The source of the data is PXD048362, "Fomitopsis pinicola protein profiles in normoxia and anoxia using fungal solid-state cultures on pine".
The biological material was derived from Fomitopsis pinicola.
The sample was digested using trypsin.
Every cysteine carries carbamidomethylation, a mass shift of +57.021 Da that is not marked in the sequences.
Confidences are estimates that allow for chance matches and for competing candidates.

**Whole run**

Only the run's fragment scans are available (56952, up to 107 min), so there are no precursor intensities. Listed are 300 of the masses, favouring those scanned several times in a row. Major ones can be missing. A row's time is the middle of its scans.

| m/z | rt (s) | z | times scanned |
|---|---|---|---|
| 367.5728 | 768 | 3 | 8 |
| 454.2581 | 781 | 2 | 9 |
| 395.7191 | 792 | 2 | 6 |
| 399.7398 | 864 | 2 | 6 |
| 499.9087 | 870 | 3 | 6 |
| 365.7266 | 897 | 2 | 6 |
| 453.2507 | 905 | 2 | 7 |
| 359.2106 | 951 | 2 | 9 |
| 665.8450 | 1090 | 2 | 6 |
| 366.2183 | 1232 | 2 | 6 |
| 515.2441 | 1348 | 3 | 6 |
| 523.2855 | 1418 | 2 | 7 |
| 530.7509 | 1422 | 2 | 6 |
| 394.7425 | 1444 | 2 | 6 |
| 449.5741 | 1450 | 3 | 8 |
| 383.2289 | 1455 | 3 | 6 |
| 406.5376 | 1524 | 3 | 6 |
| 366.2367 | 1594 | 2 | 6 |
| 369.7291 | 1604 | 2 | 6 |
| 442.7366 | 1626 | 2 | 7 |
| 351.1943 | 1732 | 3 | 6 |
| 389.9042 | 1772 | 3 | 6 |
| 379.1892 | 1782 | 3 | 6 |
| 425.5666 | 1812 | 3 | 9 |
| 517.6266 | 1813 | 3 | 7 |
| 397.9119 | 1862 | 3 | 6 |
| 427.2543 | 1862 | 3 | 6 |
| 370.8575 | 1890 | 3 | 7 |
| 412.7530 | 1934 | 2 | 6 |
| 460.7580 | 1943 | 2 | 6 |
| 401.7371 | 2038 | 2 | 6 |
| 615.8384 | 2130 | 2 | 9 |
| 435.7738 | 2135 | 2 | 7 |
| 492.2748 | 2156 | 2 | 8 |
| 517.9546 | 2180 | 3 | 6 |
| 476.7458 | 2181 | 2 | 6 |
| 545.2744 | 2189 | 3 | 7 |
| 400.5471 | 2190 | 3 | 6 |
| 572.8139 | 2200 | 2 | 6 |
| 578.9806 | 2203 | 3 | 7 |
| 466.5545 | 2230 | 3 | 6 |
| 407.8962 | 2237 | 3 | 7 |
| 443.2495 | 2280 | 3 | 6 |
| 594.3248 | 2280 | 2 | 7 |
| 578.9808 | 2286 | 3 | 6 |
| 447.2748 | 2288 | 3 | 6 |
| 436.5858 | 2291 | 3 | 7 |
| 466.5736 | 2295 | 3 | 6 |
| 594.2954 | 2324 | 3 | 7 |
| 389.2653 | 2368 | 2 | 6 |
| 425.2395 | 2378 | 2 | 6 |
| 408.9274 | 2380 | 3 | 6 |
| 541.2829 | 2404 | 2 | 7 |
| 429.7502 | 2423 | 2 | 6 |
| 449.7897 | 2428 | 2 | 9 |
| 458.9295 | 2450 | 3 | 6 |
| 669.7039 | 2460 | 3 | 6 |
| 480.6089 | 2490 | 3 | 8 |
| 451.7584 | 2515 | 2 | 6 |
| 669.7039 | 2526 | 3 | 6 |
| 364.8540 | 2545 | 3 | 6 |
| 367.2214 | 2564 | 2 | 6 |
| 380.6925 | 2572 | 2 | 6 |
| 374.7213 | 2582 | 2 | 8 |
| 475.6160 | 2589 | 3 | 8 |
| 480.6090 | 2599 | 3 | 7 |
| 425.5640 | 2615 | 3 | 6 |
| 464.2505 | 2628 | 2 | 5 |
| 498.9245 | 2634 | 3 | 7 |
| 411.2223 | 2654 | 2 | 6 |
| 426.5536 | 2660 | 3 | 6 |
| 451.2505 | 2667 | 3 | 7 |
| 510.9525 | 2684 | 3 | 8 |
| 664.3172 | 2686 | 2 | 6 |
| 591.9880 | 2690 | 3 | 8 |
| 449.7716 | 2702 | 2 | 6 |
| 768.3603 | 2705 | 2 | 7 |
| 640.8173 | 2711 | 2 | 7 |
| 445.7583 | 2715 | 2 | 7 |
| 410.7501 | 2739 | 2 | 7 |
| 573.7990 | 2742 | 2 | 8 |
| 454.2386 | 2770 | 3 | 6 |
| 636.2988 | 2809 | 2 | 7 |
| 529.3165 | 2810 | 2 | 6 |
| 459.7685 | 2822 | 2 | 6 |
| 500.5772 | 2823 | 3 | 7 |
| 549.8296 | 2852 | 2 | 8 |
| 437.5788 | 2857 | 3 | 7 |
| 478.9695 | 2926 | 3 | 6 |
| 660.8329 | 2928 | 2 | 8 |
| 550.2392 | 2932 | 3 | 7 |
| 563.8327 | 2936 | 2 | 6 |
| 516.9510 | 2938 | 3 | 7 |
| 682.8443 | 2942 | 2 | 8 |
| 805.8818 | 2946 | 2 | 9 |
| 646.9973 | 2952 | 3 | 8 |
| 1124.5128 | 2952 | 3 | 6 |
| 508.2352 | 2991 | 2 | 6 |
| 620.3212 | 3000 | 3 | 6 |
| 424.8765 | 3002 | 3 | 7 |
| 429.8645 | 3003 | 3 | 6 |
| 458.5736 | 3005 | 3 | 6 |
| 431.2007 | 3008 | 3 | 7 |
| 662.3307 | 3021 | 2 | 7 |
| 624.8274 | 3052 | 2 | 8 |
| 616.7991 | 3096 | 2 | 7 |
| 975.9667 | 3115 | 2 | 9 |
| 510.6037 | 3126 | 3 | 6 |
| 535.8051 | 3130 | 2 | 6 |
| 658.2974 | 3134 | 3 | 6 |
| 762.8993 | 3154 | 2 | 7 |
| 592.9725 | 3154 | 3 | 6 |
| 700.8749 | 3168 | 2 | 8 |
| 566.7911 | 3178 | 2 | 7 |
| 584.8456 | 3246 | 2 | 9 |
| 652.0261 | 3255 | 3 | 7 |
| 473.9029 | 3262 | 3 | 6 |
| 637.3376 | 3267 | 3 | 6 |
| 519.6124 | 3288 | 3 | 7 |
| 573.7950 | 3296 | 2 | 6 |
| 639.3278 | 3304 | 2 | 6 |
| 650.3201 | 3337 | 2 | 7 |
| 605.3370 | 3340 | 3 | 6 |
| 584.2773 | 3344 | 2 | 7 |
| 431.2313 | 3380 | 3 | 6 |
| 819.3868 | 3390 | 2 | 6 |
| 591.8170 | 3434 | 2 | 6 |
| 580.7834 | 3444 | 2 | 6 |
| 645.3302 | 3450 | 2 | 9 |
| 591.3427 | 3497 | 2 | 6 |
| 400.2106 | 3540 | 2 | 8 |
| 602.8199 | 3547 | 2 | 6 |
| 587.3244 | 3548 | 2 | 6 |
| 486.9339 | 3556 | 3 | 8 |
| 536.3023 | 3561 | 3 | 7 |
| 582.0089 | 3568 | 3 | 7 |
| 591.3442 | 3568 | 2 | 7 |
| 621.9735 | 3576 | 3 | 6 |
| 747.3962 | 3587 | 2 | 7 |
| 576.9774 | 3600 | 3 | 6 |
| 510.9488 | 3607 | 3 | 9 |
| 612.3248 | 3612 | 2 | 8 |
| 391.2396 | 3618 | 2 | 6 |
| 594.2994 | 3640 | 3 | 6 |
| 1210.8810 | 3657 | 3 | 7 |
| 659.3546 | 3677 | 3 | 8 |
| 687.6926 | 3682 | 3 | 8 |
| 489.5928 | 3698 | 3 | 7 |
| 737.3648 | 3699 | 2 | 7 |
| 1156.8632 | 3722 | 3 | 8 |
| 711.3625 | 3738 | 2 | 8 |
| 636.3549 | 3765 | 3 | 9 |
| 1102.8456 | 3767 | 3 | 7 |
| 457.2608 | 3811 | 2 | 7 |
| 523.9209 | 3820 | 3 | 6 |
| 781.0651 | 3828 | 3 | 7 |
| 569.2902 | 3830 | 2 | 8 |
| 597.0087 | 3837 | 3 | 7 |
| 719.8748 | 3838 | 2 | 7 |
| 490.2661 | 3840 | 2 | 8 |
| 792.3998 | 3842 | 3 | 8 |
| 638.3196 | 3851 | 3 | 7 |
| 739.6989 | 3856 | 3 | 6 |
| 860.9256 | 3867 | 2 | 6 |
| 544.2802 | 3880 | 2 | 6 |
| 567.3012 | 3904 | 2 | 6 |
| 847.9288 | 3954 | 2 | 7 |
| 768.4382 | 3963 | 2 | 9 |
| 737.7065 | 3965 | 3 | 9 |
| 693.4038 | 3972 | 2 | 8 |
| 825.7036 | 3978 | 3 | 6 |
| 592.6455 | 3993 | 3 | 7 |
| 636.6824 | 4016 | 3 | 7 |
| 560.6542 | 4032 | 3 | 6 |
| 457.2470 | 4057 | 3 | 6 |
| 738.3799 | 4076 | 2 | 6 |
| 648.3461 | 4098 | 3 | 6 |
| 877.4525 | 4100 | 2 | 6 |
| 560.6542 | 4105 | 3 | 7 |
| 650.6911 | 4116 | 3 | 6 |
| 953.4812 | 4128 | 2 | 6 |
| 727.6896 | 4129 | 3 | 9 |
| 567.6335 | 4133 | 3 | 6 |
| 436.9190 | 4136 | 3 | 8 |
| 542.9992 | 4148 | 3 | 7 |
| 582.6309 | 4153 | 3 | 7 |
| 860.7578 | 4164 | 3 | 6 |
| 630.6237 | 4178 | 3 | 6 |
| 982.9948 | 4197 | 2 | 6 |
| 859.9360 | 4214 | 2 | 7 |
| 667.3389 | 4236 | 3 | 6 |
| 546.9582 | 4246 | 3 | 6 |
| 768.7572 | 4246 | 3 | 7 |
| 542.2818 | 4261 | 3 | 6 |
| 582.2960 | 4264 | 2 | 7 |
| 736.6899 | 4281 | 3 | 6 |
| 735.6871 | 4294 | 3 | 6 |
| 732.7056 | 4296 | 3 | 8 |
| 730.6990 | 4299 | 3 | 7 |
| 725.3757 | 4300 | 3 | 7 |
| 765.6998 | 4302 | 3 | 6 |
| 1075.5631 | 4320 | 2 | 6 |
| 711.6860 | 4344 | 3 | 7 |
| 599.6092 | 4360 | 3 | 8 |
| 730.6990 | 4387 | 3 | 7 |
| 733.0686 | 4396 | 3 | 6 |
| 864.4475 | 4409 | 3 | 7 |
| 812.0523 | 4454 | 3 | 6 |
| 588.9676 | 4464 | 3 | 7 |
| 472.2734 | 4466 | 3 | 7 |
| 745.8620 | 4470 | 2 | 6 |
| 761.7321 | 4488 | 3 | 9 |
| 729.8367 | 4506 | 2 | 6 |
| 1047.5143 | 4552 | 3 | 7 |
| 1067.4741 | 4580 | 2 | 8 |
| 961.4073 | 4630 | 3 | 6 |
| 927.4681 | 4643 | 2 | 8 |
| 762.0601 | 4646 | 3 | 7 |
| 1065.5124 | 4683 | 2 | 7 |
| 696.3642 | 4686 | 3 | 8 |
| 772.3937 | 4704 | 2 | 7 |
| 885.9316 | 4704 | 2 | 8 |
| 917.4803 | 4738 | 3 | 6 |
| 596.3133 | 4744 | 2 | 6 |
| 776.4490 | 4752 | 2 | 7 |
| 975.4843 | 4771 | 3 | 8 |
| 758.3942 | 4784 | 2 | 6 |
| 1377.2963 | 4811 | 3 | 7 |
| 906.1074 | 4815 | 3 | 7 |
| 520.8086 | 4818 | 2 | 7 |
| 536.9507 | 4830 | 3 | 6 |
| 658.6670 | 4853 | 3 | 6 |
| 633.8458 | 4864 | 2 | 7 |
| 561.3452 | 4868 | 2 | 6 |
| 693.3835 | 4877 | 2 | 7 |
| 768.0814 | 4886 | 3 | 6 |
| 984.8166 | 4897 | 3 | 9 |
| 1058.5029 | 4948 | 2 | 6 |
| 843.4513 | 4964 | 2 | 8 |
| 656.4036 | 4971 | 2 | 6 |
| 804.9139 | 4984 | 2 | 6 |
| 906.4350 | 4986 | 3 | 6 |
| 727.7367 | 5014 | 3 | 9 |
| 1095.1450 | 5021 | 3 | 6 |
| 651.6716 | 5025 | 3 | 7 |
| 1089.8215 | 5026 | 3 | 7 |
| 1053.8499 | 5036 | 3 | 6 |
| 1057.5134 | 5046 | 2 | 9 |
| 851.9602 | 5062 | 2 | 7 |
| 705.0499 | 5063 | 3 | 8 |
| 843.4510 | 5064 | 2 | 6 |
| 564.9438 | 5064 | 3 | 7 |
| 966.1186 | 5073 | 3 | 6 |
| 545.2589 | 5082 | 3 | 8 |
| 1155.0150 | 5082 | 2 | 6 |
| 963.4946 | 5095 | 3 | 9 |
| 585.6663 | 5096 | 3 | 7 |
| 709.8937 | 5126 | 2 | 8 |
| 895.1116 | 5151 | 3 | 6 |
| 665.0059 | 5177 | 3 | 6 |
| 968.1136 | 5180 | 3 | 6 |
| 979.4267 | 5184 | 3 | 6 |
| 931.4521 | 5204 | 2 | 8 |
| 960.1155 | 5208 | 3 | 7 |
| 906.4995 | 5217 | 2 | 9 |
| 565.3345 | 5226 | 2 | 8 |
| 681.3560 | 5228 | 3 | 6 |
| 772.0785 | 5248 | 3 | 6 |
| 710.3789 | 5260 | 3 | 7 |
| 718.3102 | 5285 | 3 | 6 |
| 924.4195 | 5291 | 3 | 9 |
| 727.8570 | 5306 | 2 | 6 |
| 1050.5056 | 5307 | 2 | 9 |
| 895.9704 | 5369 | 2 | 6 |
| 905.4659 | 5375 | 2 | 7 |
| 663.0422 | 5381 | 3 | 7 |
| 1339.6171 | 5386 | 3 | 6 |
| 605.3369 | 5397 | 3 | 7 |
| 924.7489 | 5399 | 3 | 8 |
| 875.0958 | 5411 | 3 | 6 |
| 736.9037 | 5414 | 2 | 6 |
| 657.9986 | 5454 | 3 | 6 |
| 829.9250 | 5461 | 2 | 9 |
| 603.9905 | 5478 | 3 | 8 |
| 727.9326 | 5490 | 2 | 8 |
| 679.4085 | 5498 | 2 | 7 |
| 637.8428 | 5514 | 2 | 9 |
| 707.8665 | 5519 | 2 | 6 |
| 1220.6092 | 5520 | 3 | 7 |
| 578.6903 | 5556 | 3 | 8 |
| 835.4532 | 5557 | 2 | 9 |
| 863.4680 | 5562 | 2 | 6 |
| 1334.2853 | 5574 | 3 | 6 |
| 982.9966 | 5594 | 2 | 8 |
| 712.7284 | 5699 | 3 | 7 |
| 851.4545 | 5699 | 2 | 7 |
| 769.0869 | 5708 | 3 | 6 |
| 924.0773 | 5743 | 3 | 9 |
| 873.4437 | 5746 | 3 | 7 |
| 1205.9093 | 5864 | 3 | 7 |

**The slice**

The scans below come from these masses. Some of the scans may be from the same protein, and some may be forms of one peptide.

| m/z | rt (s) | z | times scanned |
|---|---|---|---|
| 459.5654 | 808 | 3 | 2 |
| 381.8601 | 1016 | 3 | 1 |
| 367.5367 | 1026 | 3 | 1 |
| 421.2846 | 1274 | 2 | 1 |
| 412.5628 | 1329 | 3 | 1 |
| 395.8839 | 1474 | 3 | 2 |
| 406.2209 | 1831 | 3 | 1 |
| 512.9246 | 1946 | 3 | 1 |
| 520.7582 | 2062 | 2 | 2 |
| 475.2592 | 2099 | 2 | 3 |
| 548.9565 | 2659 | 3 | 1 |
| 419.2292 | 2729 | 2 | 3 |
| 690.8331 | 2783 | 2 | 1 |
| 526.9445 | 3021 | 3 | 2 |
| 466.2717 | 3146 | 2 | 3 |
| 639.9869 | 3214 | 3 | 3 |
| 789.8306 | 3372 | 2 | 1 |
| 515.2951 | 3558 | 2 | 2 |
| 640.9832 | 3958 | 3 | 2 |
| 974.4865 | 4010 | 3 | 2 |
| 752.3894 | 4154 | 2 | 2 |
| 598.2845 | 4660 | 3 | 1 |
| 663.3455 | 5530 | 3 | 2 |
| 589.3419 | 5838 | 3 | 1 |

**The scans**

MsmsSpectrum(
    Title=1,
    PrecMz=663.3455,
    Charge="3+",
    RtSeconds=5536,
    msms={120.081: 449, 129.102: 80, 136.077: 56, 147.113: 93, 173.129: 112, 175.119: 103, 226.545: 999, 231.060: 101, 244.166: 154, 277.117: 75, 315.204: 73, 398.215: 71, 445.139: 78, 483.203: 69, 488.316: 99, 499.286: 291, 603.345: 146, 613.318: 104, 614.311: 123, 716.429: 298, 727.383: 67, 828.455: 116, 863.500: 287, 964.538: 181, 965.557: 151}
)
Leading candidate: LQEEIVTAFETLDPSAPK 90%
Fragment assignments: Imm-F 120.081; y5 499.286; y2 244.166; y6 614.311; y8 828.455; b5 613.318; y1 147.113; y1-H2O 129.102; y3 315.204; b4-NH3 483.203
Looks chimeric with: DDMTFLDLTVR, charge 2, m/z 663.32; its peaks: y1 175.119; b2 231.060; y4 488.316; y5 603.345; y6 716.429; y7 863.500

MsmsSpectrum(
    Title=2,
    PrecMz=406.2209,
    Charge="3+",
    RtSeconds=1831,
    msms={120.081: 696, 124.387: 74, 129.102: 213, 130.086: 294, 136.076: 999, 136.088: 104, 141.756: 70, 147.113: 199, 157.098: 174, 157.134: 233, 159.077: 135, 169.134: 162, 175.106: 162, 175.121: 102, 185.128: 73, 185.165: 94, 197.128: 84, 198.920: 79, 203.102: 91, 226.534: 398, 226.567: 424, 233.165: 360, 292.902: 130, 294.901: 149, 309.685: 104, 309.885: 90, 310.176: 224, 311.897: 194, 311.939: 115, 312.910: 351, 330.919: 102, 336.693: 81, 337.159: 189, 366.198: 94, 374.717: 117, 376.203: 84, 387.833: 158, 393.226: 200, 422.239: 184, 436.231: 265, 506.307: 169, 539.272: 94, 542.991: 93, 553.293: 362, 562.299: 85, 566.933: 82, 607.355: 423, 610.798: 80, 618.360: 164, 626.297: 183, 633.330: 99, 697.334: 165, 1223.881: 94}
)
Leading candidate: HGAAVYPVFQK 98%
Fragment assignments: Imm-Y 136.076; Imm-F 120.081; y1-NH3 130.086; b5 436.231; y1-H2O 129.102; y1 147.113; b4 337.159; y3 422.239; y5 618.360; y5^2+ 309.685

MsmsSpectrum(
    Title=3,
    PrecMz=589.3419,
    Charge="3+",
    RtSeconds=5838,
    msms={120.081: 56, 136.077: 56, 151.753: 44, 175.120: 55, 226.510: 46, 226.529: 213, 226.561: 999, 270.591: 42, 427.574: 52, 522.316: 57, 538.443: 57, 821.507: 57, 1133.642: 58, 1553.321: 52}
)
Leading candidate: GALPFFAAGISLVIHPR 60%
Fragment assignments: y7 821.507; y4 522.316; Imm-F 120.081; y1 175.120

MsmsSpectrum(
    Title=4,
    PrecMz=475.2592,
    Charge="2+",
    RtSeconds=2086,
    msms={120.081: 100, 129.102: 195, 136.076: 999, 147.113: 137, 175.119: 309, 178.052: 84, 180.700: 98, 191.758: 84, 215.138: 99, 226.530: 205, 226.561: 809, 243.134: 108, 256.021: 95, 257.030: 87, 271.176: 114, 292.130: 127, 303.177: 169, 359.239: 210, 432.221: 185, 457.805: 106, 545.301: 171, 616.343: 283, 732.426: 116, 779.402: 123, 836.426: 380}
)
Leading candidate: LGYAIEAGR 99%
Fragment assignments: Imm-Y 136.076; y8 836.426; y1 175.119; y6 616.343; y4 432.221; y5 545.301; y3 303.177; int(GYA) 292.130; y7 779.402; int(IE) 243.134; int(IE-CO) 215.138

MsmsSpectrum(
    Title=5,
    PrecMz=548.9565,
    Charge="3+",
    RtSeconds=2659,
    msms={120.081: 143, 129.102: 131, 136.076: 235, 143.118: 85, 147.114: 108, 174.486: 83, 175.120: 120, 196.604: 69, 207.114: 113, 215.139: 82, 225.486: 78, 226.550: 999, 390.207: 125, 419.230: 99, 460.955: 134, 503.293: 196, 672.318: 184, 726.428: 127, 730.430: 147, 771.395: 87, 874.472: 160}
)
Leading candidate: DKEDLAVGSGGLISQR 90%
Fragment assignments: y4 503.293; b6 672.318; y9 874.472; y7 730.430; y3 390.207; y1 175.120; b7 771.395

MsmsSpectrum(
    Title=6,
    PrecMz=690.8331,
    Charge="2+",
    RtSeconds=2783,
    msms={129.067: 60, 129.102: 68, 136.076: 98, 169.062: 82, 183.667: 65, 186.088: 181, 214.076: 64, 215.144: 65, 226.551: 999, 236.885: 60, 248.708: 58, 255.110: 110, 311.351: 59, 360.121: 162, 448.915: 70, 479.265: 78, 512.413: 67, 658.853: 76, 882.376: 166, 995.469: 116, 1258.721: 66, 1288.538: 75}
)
Leading candidate: GQSLLCENFQGK 90%
Fragment assignments: b2 186.088; y7 882.376; y8 995.469; b3-H2O 255.110; b2-NH3 169.062; y4 479.265; y1-H2O 129.102

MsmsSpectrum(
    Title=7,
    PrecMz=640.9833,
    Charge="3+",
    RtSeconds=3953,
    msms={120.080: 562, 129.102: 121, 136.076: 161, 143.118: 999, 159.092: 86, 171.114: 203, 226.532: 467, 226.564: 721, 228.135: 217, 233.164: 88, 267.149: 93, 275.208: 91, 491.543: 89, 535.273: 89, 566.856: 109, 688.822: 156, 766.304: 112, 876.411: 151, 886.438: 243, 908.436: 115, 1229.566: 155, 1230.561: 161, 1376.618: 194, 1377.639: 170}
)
Leading candidate: GIGGLFFDDLSEEEHKK 90%
Fragment assignments: a2 143.118; Imm-F 120.080; b3 228.135; b2 171.114; y10 13C 1230.561; y11^2+ 688.822; y10 1229.566; y1-H2O 129.102; b4-H2O 267.149; y2 275.208

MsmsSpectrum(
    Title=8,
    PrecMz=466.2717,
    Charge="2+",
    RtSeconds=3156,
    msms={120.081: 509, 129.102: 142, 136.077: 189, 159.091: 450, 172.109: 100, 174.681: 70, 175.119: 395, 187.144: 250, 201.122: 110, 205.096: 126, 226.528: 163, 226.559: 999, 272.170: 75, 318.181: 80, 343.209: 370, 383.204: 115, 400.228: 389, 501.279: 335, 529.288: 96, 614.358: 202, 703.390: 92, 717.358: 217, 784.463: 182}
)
Leading candidate: FGLLTPGAR 99%
Fragment assignments: Imm-F 120.081; y1 175.119; y4 400.228; y5 501.279; y6 614.358; y8 784.463; b2 205.096; y4-NH3 383.204; b3 318.181

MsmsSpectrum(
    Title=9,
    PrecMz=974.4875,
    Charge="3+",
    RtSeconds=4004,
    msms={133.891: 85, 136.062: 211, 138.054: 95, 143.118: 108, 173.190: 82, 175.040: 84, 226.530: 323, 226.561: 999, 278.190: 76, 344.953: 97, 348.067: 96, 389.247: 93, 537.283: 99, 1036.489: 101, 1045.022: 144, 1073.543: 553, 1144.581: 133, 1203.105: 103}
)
Leading candidate: GLSCVFAVPHPSSPAAAQAPSNADTVLEK 60%
Fragment assignments: y10 1073.543; y11 1144.581; a2 143.118; y24^2+ 1203.105

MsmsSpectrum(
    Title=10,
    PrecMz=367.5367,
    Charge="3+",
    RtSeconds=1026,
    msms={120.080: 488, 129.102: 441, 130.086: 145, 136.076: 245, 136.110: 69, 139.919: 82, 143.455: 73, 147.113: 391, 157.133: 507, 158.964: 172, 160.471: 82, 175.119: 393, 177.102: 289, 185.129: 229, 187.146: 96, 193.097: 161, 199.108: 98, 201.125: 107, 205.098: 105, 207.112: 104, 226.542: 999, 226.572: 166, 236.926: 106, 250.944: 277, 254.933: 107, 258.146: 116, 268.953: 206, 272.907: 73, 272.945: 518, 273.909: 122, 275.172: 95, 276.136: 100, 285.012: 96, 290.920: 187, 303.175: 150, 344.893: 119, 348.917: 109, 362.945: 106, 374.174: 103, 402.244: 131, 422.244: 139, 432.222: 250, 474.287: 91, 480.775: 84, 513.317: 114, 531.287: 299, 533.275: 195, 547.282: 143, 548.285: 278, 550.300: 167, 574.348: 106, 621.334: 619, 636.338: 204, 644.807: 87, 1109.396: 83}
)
Leading candidate: not identified

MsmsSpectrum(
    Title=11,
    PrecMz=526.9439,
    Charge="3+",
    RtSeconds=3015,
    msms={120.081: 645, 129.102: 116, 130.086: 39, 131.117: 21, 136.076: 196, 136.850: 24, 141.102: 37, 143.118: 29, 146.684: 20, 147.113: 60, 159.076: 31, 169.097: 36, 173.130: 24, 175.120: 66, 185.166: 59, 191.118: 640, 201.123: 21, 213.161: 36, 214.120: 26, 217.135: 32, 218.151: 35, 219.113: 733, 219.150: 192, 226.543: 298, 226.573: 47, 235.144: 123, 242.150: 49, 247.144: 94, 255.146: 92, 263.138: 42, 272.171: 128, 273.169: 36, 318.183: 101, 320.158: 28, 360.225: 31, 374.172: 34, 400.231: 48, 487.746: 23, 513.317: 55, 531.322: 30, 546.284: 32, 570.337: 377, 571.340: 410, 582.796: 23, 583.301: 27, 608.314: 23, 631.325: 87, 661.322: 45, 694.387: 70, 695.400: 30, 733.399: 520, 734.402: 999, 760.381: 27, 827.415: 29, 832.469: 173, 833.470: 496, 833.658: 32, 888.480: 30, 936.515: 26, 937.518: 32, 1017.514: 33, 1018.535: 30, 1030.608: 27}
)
Leading candidate: VFAPFEKVDADAAAK 99%
Fragment assignments: Imm-F 120.081; a2 219.150; y1-H2O 129.102; b3 318.183; b2 247.144; y12^2+ 631.325; y1 147.113; y7 661.322; y1-NH3 130.086; y2 218.151; y10 1017.514; y6 546.284; y4 360.225; y9 888.480; y11^2+ 13C 583.301; y8 760.381; y11^2+ 582.796; y2-NH3 201.123
Looks chimeric with: AFVYGLQPR, charge 2, m/z 525.79; its peaks: y1 175.120; b2 219.113; y2 272.171; y3 400.231; y4 513.317; y5 570.337; y6 733.399; y7 832.469

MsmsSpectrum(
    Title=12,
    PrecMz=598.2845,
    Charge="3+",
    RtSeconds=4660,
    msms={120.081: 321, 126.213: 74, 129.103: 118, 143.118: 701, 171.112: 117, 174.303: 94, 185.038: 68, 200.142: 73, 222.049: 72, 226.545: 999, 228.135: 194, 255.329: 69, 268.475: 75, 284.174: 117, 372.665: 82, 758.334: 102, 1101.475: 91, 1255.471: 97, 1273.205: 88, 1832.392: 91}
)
Against scan 7, this peptide measures about 128.10 Da lighter. The peaks in common include scan 7's b2 and b3. Shifted by that mass: scan 7's y10 to 1101.475 (y9 here).
Leading candidate: GIGGLFFDDLSEEEHK 90%
Fragment assignments: a2 143.118; Imm-F 120.081; b3 228.135; y1-H2O 129.103; b2 171.112; y2 284.174; y6 758.334; y9 1101.475; a3 200.142

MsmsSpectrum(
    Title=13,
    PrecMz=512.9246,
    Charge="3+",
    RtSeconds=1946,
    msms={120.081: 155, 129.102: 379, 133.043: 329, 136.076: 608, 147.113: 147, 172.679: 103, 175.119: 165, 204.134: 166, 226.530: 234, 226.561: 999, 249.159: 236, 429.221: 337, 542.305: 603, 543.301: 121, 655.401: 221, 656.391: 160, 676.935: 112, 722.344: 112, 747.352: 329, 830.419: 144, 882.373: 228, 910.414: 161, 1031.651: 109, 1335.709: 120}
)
Leading candidate: RGQSLLCENFQGK 99%
Fragment assignments: b5 542.305; y1-H2O 129.102; b4 429.221; Imm-C(cam) 133.043; y7 882.373; y2 204.134; Imm-F 120.081; y1 147.113; y6 722.344

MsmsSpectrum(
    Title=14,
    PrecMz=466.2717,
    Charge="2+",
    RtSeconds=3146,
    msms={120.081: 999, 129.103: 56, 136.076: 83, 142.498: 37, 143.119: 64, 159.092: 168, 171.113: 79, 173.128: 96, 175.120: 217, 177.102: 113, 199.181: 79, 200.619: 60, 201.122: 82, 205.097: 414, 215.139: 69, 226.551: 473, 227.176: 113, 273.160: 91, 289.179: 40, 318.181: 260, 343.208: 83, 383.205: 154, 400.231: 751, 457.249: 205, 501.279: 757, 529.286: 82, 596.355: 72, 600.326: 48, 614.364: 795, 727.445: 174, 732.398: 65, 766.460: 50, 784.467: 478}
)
Same precursor as scan 8 and at about the same time. The peaks in common include that scan's b2, b3, y1, y4, y5, y6 and y8.
Leading candidate: FGLLTPGAR 99%
Fragment assignments: Imm-F 120.081; y6 614.364; y5 501.279; y4 400.231; y8 784.467; b2 205.097; b3 318.181; y1 175.120; y7 727.445; y4-NH3 383.205; a2 177.102; int(LL) 227.176; int(LL-CO) 199.181; int(GL) 171.113; y6-H2O 596.355; int(LT) 215.139; int(GL-CO) 143.119; y4^2+ 200.619; y8-H2O 766.460

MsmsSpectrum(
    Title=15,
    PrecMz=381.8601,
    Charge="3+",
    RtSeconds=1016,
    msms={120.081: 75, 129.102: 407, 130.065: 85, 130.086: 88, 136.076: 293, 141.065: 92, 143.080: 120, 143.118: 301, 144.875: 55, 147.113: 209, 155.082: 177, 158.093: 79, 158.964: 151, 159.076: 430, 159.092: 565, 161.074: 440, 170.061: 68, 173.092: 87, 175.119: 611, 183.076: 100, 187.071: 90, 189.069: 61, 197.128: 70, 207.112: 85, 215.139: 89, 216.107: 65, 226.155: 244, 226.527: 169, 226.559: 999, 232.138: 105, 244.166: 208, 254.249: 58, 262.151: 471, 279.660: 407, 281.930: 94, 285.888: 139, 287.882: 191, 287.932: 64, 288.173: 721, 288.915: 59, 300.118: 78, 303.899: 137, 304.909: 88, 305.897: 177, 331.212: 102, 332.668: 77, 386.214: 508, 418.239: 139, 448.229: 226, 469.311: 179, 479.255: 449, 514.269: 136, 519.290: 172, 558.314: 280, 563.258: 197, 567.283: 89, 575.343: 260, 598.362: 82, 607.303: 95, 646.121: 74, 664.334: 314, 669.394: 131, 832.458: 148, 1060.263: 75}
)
Leading candidate: DAWTRPQGGR 80%
Fragment assignments: y1 175.119; Imm-W 159.092; y7^2+ 386.214; y8^2+ 479.255; a2 159.076; y5 514.269; y2 232.138; b2 187.071; y1-NH3 158.093

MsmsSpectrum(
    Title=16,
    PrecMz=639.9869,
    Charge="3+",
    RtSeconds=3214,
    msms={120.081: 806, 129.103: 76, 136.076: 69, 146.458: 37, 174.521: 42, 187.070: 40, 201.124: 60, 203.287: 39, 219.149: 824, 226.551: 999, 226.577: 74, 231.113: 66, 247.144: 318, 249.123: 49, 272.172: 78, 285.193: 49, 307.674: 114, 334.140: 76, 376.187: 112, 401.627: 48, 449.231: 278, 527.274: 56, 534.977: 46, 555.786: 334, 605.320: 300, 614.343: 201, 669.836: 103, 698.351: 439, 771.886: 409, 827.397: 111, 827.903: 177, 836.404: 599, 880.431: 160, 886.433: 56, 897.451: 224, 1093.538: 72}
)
Leading candidate: FVEFGEVGGVPADEGRPR 99%
Fragment assignments: a2 219.149; Imm-F 120.081; y16^2+ 836.404; y14^2+ 698.351; y15^2+ 771.886; y11^2+ 555.786; b2 247.144; y12^2+ 605.320; y8^2+ 449.231; y8 897.451; y16-H2O^2+ 13C 827.903; y8-NH3 880.431; y5^2+ 307.674; b3 376.187; y16-H2O^2+ 827.397; y13^2+ 669.836; y2 272.172; int(EFG) 334.140; y11-NH3 1093.538; y10^2+ 527.274; int(GE) 187.070

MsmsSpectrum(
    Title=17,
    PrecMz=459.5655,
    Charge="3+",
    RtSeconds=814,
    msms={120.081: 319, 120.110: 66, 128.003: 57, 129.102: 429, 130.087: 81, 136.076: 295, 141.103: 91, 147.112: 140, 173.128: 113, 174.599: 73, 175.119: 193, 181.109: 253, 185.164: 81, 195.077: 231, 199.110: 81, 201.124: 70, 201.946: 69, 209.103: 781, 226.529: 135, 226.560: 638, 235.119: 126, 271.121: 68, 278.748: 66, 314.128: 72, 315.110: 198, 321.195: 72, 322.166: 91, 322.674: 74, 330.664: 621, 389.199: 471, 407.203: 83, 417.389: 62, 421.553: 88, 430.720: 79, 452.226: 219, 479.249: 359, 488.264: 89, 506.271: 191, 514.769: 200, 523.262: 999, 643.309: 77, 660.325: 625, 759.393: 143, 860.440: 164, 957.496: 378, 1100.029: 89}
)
Leading candidate: NPHAPTVHANYR 99%
Fragment assignments: y4 523.262; int(HA) 209.103; y5 660.325; y5^2+ 330.664; y10^3+ 389.199; y8 957.496; y8^2+ 479.249; Imm-Y 136.076; int(HA-CO) 181.109; b2-NH3 195.077; y3 452.226; y9^2+ 514.769; y1 175.119; int(PTVHA) 506.271; y7 860.440; y6 759.393; int(PH) 235.119; int(TV-CO) 173.128; y11^3+ 421.553; int(HAPT) 407.203; int(PT) 199.110; y7^2+ 430.720; int(TV) 201.124

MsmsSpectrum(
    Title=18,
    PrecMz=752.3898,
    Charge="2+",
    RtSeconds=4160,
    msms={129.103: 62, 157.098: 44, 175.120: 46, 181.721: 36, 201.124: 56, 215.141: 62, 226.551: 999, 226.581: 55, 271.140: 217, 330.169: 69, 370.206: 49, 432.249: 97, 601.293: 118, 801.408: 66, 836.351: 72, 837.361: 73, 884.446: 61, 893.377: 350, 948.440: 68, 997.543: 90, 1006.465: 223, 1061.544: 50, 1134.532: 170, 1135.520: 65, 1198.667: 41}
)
Leading candidate: IESILM[Oxidation]SLPEEAR 90%
Fragment assignments: y5 601.293; b3 330.169; y8 948.440; y7 801.408; a2 215.141; y8-CH4SO 884.446; y9 1061.544; y1 175.120
Looks chimeric with: GVNVQLGPMMNMGR, charge 2, m/z 752.37; its peaks: b2 157.098; b3 271.140; b4 370.206; y8 893.377; y9 1006.465

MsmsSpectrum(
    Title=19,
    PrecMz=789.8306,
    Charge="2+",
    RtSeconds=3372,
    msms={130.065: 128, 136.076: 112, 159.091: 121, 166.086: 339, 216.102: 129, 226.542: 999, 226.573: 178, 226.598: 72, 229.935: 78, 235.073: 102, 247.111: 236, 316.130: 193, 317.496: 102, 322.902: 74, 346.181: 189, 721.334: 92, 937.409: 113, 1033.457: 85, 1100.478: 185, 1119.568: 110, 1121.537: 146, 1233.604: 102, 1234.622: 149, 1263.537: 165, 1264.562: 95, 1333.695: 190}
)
Leading candidate: WEYYTDMGAEGTR 90%
Fragment assignments: b2 316.130; y10 1100.478; y11 1263.537; Imm-W 159.091; y9 937.409; Imm-Y 136.076; y7 721.334

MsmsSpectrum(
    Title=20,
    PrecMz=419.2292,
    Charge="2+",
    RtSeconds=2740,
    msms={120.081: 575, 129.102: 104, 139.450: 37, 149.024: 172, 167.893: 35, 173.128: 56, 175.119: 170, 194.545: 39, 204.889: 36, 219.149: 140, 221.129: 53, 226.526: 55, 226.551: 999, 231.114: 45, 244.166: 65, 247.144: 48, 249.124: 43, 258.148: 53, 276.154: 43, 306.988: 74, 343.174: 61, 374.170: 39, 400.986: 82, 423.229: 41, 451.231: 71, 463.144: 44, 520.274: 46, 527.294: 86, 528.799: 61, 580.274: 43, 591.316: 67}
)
Leading candidate: VFAPFEK 95%
Fragment assignments: Imm-F 120.081; a2 219.149; y1-H2O 129.102; y5 591.316; y2-H2O 258.148; b2 247.144; y4 520.274; y2 276.154; y3 423.229; int(PFE) 374.170

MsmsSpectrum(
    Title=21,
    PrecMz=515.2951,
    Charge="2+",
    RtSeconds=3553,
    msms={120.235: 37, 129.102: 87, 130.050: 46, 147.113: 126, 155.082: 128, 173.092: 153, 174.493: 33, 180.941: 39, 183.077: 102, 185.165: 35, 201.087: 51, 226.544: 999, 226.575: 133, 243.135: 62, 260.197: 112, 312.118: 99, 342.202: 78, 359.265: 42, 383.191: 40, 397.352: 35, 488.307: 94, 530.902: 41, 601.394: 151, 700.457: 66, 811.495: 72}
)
Leading candidate: EAEVLEVLK 99%
Fragment assignments: a2 173.092; y5 601.394; y1 147.113; y2 260.197; b2-H2O 183.077; b3-H2O 312.118; y4 488.307; y1-H2O 129.102; int(EVL) 342.202; y7-H2O 811.495; y6 700.457; b2 201.087; y3 359.265

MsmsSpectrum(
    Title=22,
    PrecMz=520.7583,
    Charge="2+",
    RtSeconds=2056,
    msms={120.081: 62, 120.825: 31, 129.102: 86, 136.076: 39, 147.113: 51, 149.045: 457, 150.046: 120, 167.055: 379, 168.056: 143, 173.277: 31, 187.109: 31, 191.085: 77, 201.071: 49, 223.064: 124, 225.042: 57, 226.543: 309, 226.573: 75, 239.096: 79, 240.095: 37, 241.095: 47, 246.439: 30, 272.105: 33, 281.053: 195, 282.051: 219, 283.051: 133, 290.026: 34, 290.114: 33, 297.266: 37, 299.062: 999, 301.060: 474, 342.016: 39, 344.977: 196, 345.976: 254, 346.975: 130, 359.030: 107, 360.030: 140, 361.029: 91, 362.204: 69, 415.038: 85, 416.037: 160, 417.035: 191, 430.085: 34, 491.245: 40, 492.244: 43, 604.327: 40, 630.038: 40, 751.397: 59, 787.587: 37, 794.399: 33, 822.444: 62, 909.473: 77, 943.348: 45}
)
Leading candidate: MSAFLESQK 90%
Fragment assignments: y1-H2O 129.102; a2 191.085; y8 909.473; y3 362.204; Imm-F 120.081; y7 822.444; y6 751.397; y1 147.113; b2-H2O 201.071; y4 491.245; y5 604.327; b3 290.114; b3-H2O 272.105

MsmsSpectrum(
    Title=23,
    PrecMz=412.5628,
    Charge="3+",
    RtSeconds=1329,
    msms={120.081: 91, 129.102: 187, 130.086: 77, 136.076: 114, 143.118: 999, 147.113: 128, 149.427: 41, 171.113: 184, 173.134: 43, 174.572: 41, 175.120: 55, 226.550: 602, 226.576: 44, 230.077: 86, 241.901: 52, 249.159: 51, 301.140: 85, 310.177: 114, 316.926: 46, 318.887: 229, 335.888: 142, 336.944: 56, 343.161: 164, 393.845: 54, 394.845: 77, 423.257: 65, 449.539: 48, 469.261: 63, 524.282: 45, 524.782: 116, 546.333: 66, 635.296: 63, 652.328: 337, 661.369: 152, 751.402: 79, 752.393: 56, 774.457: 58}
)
Leading candidate: AVQYLDSGKVR 99%
Fragment assignments: a2 143.118; b2 171.113; y6 661.369; y9-NH3^2+ 524.782; Imm-Y 136.076; y5 546.333; y8^2+ 469.261; y7 774.457; y1 175.120; y9-H2O^2+ 524.282

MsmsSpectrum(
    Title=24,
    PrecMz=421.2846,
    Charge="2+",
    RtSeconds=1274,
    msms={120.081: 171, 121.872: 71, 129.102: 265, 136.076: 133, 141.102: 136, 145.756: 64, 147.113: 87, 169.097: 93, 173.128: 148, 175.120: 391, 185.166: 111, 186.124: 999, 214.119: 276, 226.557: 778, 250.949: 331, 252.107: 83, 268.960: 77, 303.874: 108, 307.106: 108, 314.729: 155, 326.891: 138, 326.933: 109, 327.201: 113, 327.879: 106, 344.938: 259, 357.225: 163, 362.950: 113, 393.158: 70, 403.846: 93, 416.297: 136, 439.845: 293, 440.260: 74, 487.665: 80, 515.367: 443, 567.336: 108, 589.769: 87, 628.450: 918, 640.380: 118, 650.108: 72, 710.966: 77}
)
Leading candidate: NVLVLKR 85%
Fragment assignments: a2 186.124; y5 628.450; y4 515.367; y1 175.120; b2 214.119; y5^2+ 314.729; y3 416.297; b3 327.201

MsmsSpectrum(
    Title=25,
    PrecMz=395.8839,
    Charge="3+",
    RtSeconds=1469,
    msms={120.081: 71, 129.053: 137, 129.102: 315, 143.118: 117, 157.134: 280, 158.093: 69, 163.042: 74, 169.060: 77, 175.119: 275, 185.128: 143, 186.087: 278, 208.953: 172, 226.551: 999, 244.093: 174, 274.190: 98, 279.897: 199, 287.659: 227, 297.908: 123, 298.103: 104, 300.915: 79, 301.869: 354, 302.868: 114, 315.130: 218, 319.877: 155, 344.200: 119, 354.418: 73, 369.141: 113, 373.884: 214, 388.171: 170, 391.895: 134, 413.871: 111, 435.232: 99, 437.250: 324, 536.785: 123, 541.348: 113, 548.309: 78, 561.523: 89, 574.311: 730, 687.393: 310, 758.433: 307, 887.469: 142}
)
Leading candidate: IANEAIHYVR 99%
Fragment assignments: y4 574.311; y3 437.250; y5 687.393; y6 758.433; a2 157.134; int(AN) 186.087; y1 175.119; y4^2+ 287.659; int(ANE) 315.130; int(NE) 244.093; b2 185.128; y7 887.469; y9^2+ 536.785; y5^2+ 344.200; y7-H2O^2+ 435.232; y2 274.190; y1-NH3 158.093

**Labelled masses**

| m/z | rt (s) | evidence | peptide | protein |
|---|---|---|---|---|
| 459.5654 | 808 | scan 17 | NPHAPTVHANYR | coproporphyrinogen oxidase (S8FAB7) |
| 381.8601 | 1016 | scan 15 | DAWTRPQGGR (uncertain) | coproporphyrinogen oxidase (S8FAB7), if the peptide is right |
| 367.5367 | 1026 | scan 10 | unlabelled | - |
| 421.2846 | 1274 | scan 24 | NVLVLKR | GST N-terminal domain-containing protein (S8FZQ2) |
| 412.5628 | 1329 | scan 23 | AVQYLDSGKVR | Enoyl reductase (ER) domain-containing protein (S8DXU9) |
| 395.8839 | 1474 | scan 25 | IANEAIHYVR | Enoyl reductase (ER) domain-containing protein (S8DXU9) |
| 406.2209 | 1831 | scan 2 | HGAAVYPVFQK | coproporphyrinogen oxidase (S8FAB7) |
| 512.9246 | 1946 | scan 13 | RGQSLLCENFQGK | Enoyl reductase (ER) domain-containing protein (S8DXU9) |
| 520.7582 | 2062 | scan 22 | MSAFLESQK | GST N-terminal domain-containing protein (S8FZQ2) |
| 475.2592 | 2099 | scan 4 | LGYAIEAGR | GST N-terminal domain-containing protein (S8FZQ2) |
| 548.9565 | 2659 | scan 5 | DKEDLAVGSGGLISQR | Xylanolytic transcriptional activator regulatory domain-containing protein (S8F6I0) |
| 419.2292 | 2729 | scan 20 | VFAPFEK | GST N-terminal domain-containing protein (S8FZQ2) |
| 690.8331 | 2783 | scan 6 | GQSLLCENFQGK | Enoyl reductase (ER) domain-containing protein (S8DXU9) |
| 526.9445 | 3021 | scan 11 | VFAPFEKVDADAAAK | GST N-terminal domain-containing protein (S8FZQ2) |
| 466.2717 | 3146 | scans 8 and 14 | FGLLTPGAR | coproporphyrinogen oxidase (S8FAB7) |
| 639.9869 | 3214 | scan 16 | FVEFGEVGGVPADEGRPR | coproporphyrinogen oxidase (S8FAB7) |
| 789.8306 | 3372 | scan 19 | WEYYTDMGAEGTR | coproporphyrinogen oxidase (S8FAB7) |
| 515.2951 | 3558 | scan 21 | EAEVLEVLK | coproporphyrinogen oxidase (S8FAB7) |
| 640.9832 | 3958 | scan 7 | GIGGLFFDDLSEEEHKK | coproporphyrinogen oxidase (S8FAB7) |
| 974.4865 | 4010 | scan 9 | GLSCVFAVPHPSSPAAAQAPSNADTVLEK (uncertain) | coproporphyrinogen oxidase (S8FAB7), if the peptide is right |
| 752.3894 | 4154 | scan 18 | IESILM[Oxidation]SLPEEAR | coproporphyrinogen oxidase (S8FAB7) |
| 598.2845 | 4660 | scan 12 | GIGGLFFDDLSEEEHK | coproporphyrinogen oxidase (S8FAB7) |
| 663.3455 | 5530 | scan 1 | LQEEIVTAFETLDPSAPK | coproporphyrinogen oxidase (S8FAB7) |
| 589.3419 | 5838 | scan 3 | GALPFFAAGISLVIHPR (uncertain) | coproporphyrinogen oxidase (S8FAB7), if the peptide is right |

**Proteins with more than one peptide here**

- Scans 1, 2, 7, 8, 12, 14, 16, 17, 18, 19 and 21: 10 peptides of coproporphyrinogen oxidase (FOMPIDRAFT_1025739, S8FAB7, Fomitopsis schrenkii). These scans cover residues 12-29, 124-135, 193-203, 219-253 and 313-356 of its 364 residues. Scans 3, 9 and 15 may belong here too.
- Scans 4, 11, 20, 22 and 24: 5 peptides of GST N-terminal domain-containing protein (FOMPIDRAFT_1035256, S8FZQ2, Fomitopsis schrenkii). These scans cover residues 25-31, 206-229 and 302-310 of its 315 residues.
- Scans 6, 13, 23 and 25: 4 peptides of Enoyl reductase (ER) domain-containing protein (FOMPIDRAFT_1025056, S8DXU9, Fomitopsis schrenkii). These scans cover residues 100-112, 249-258 and 302-312 of its 346 residues.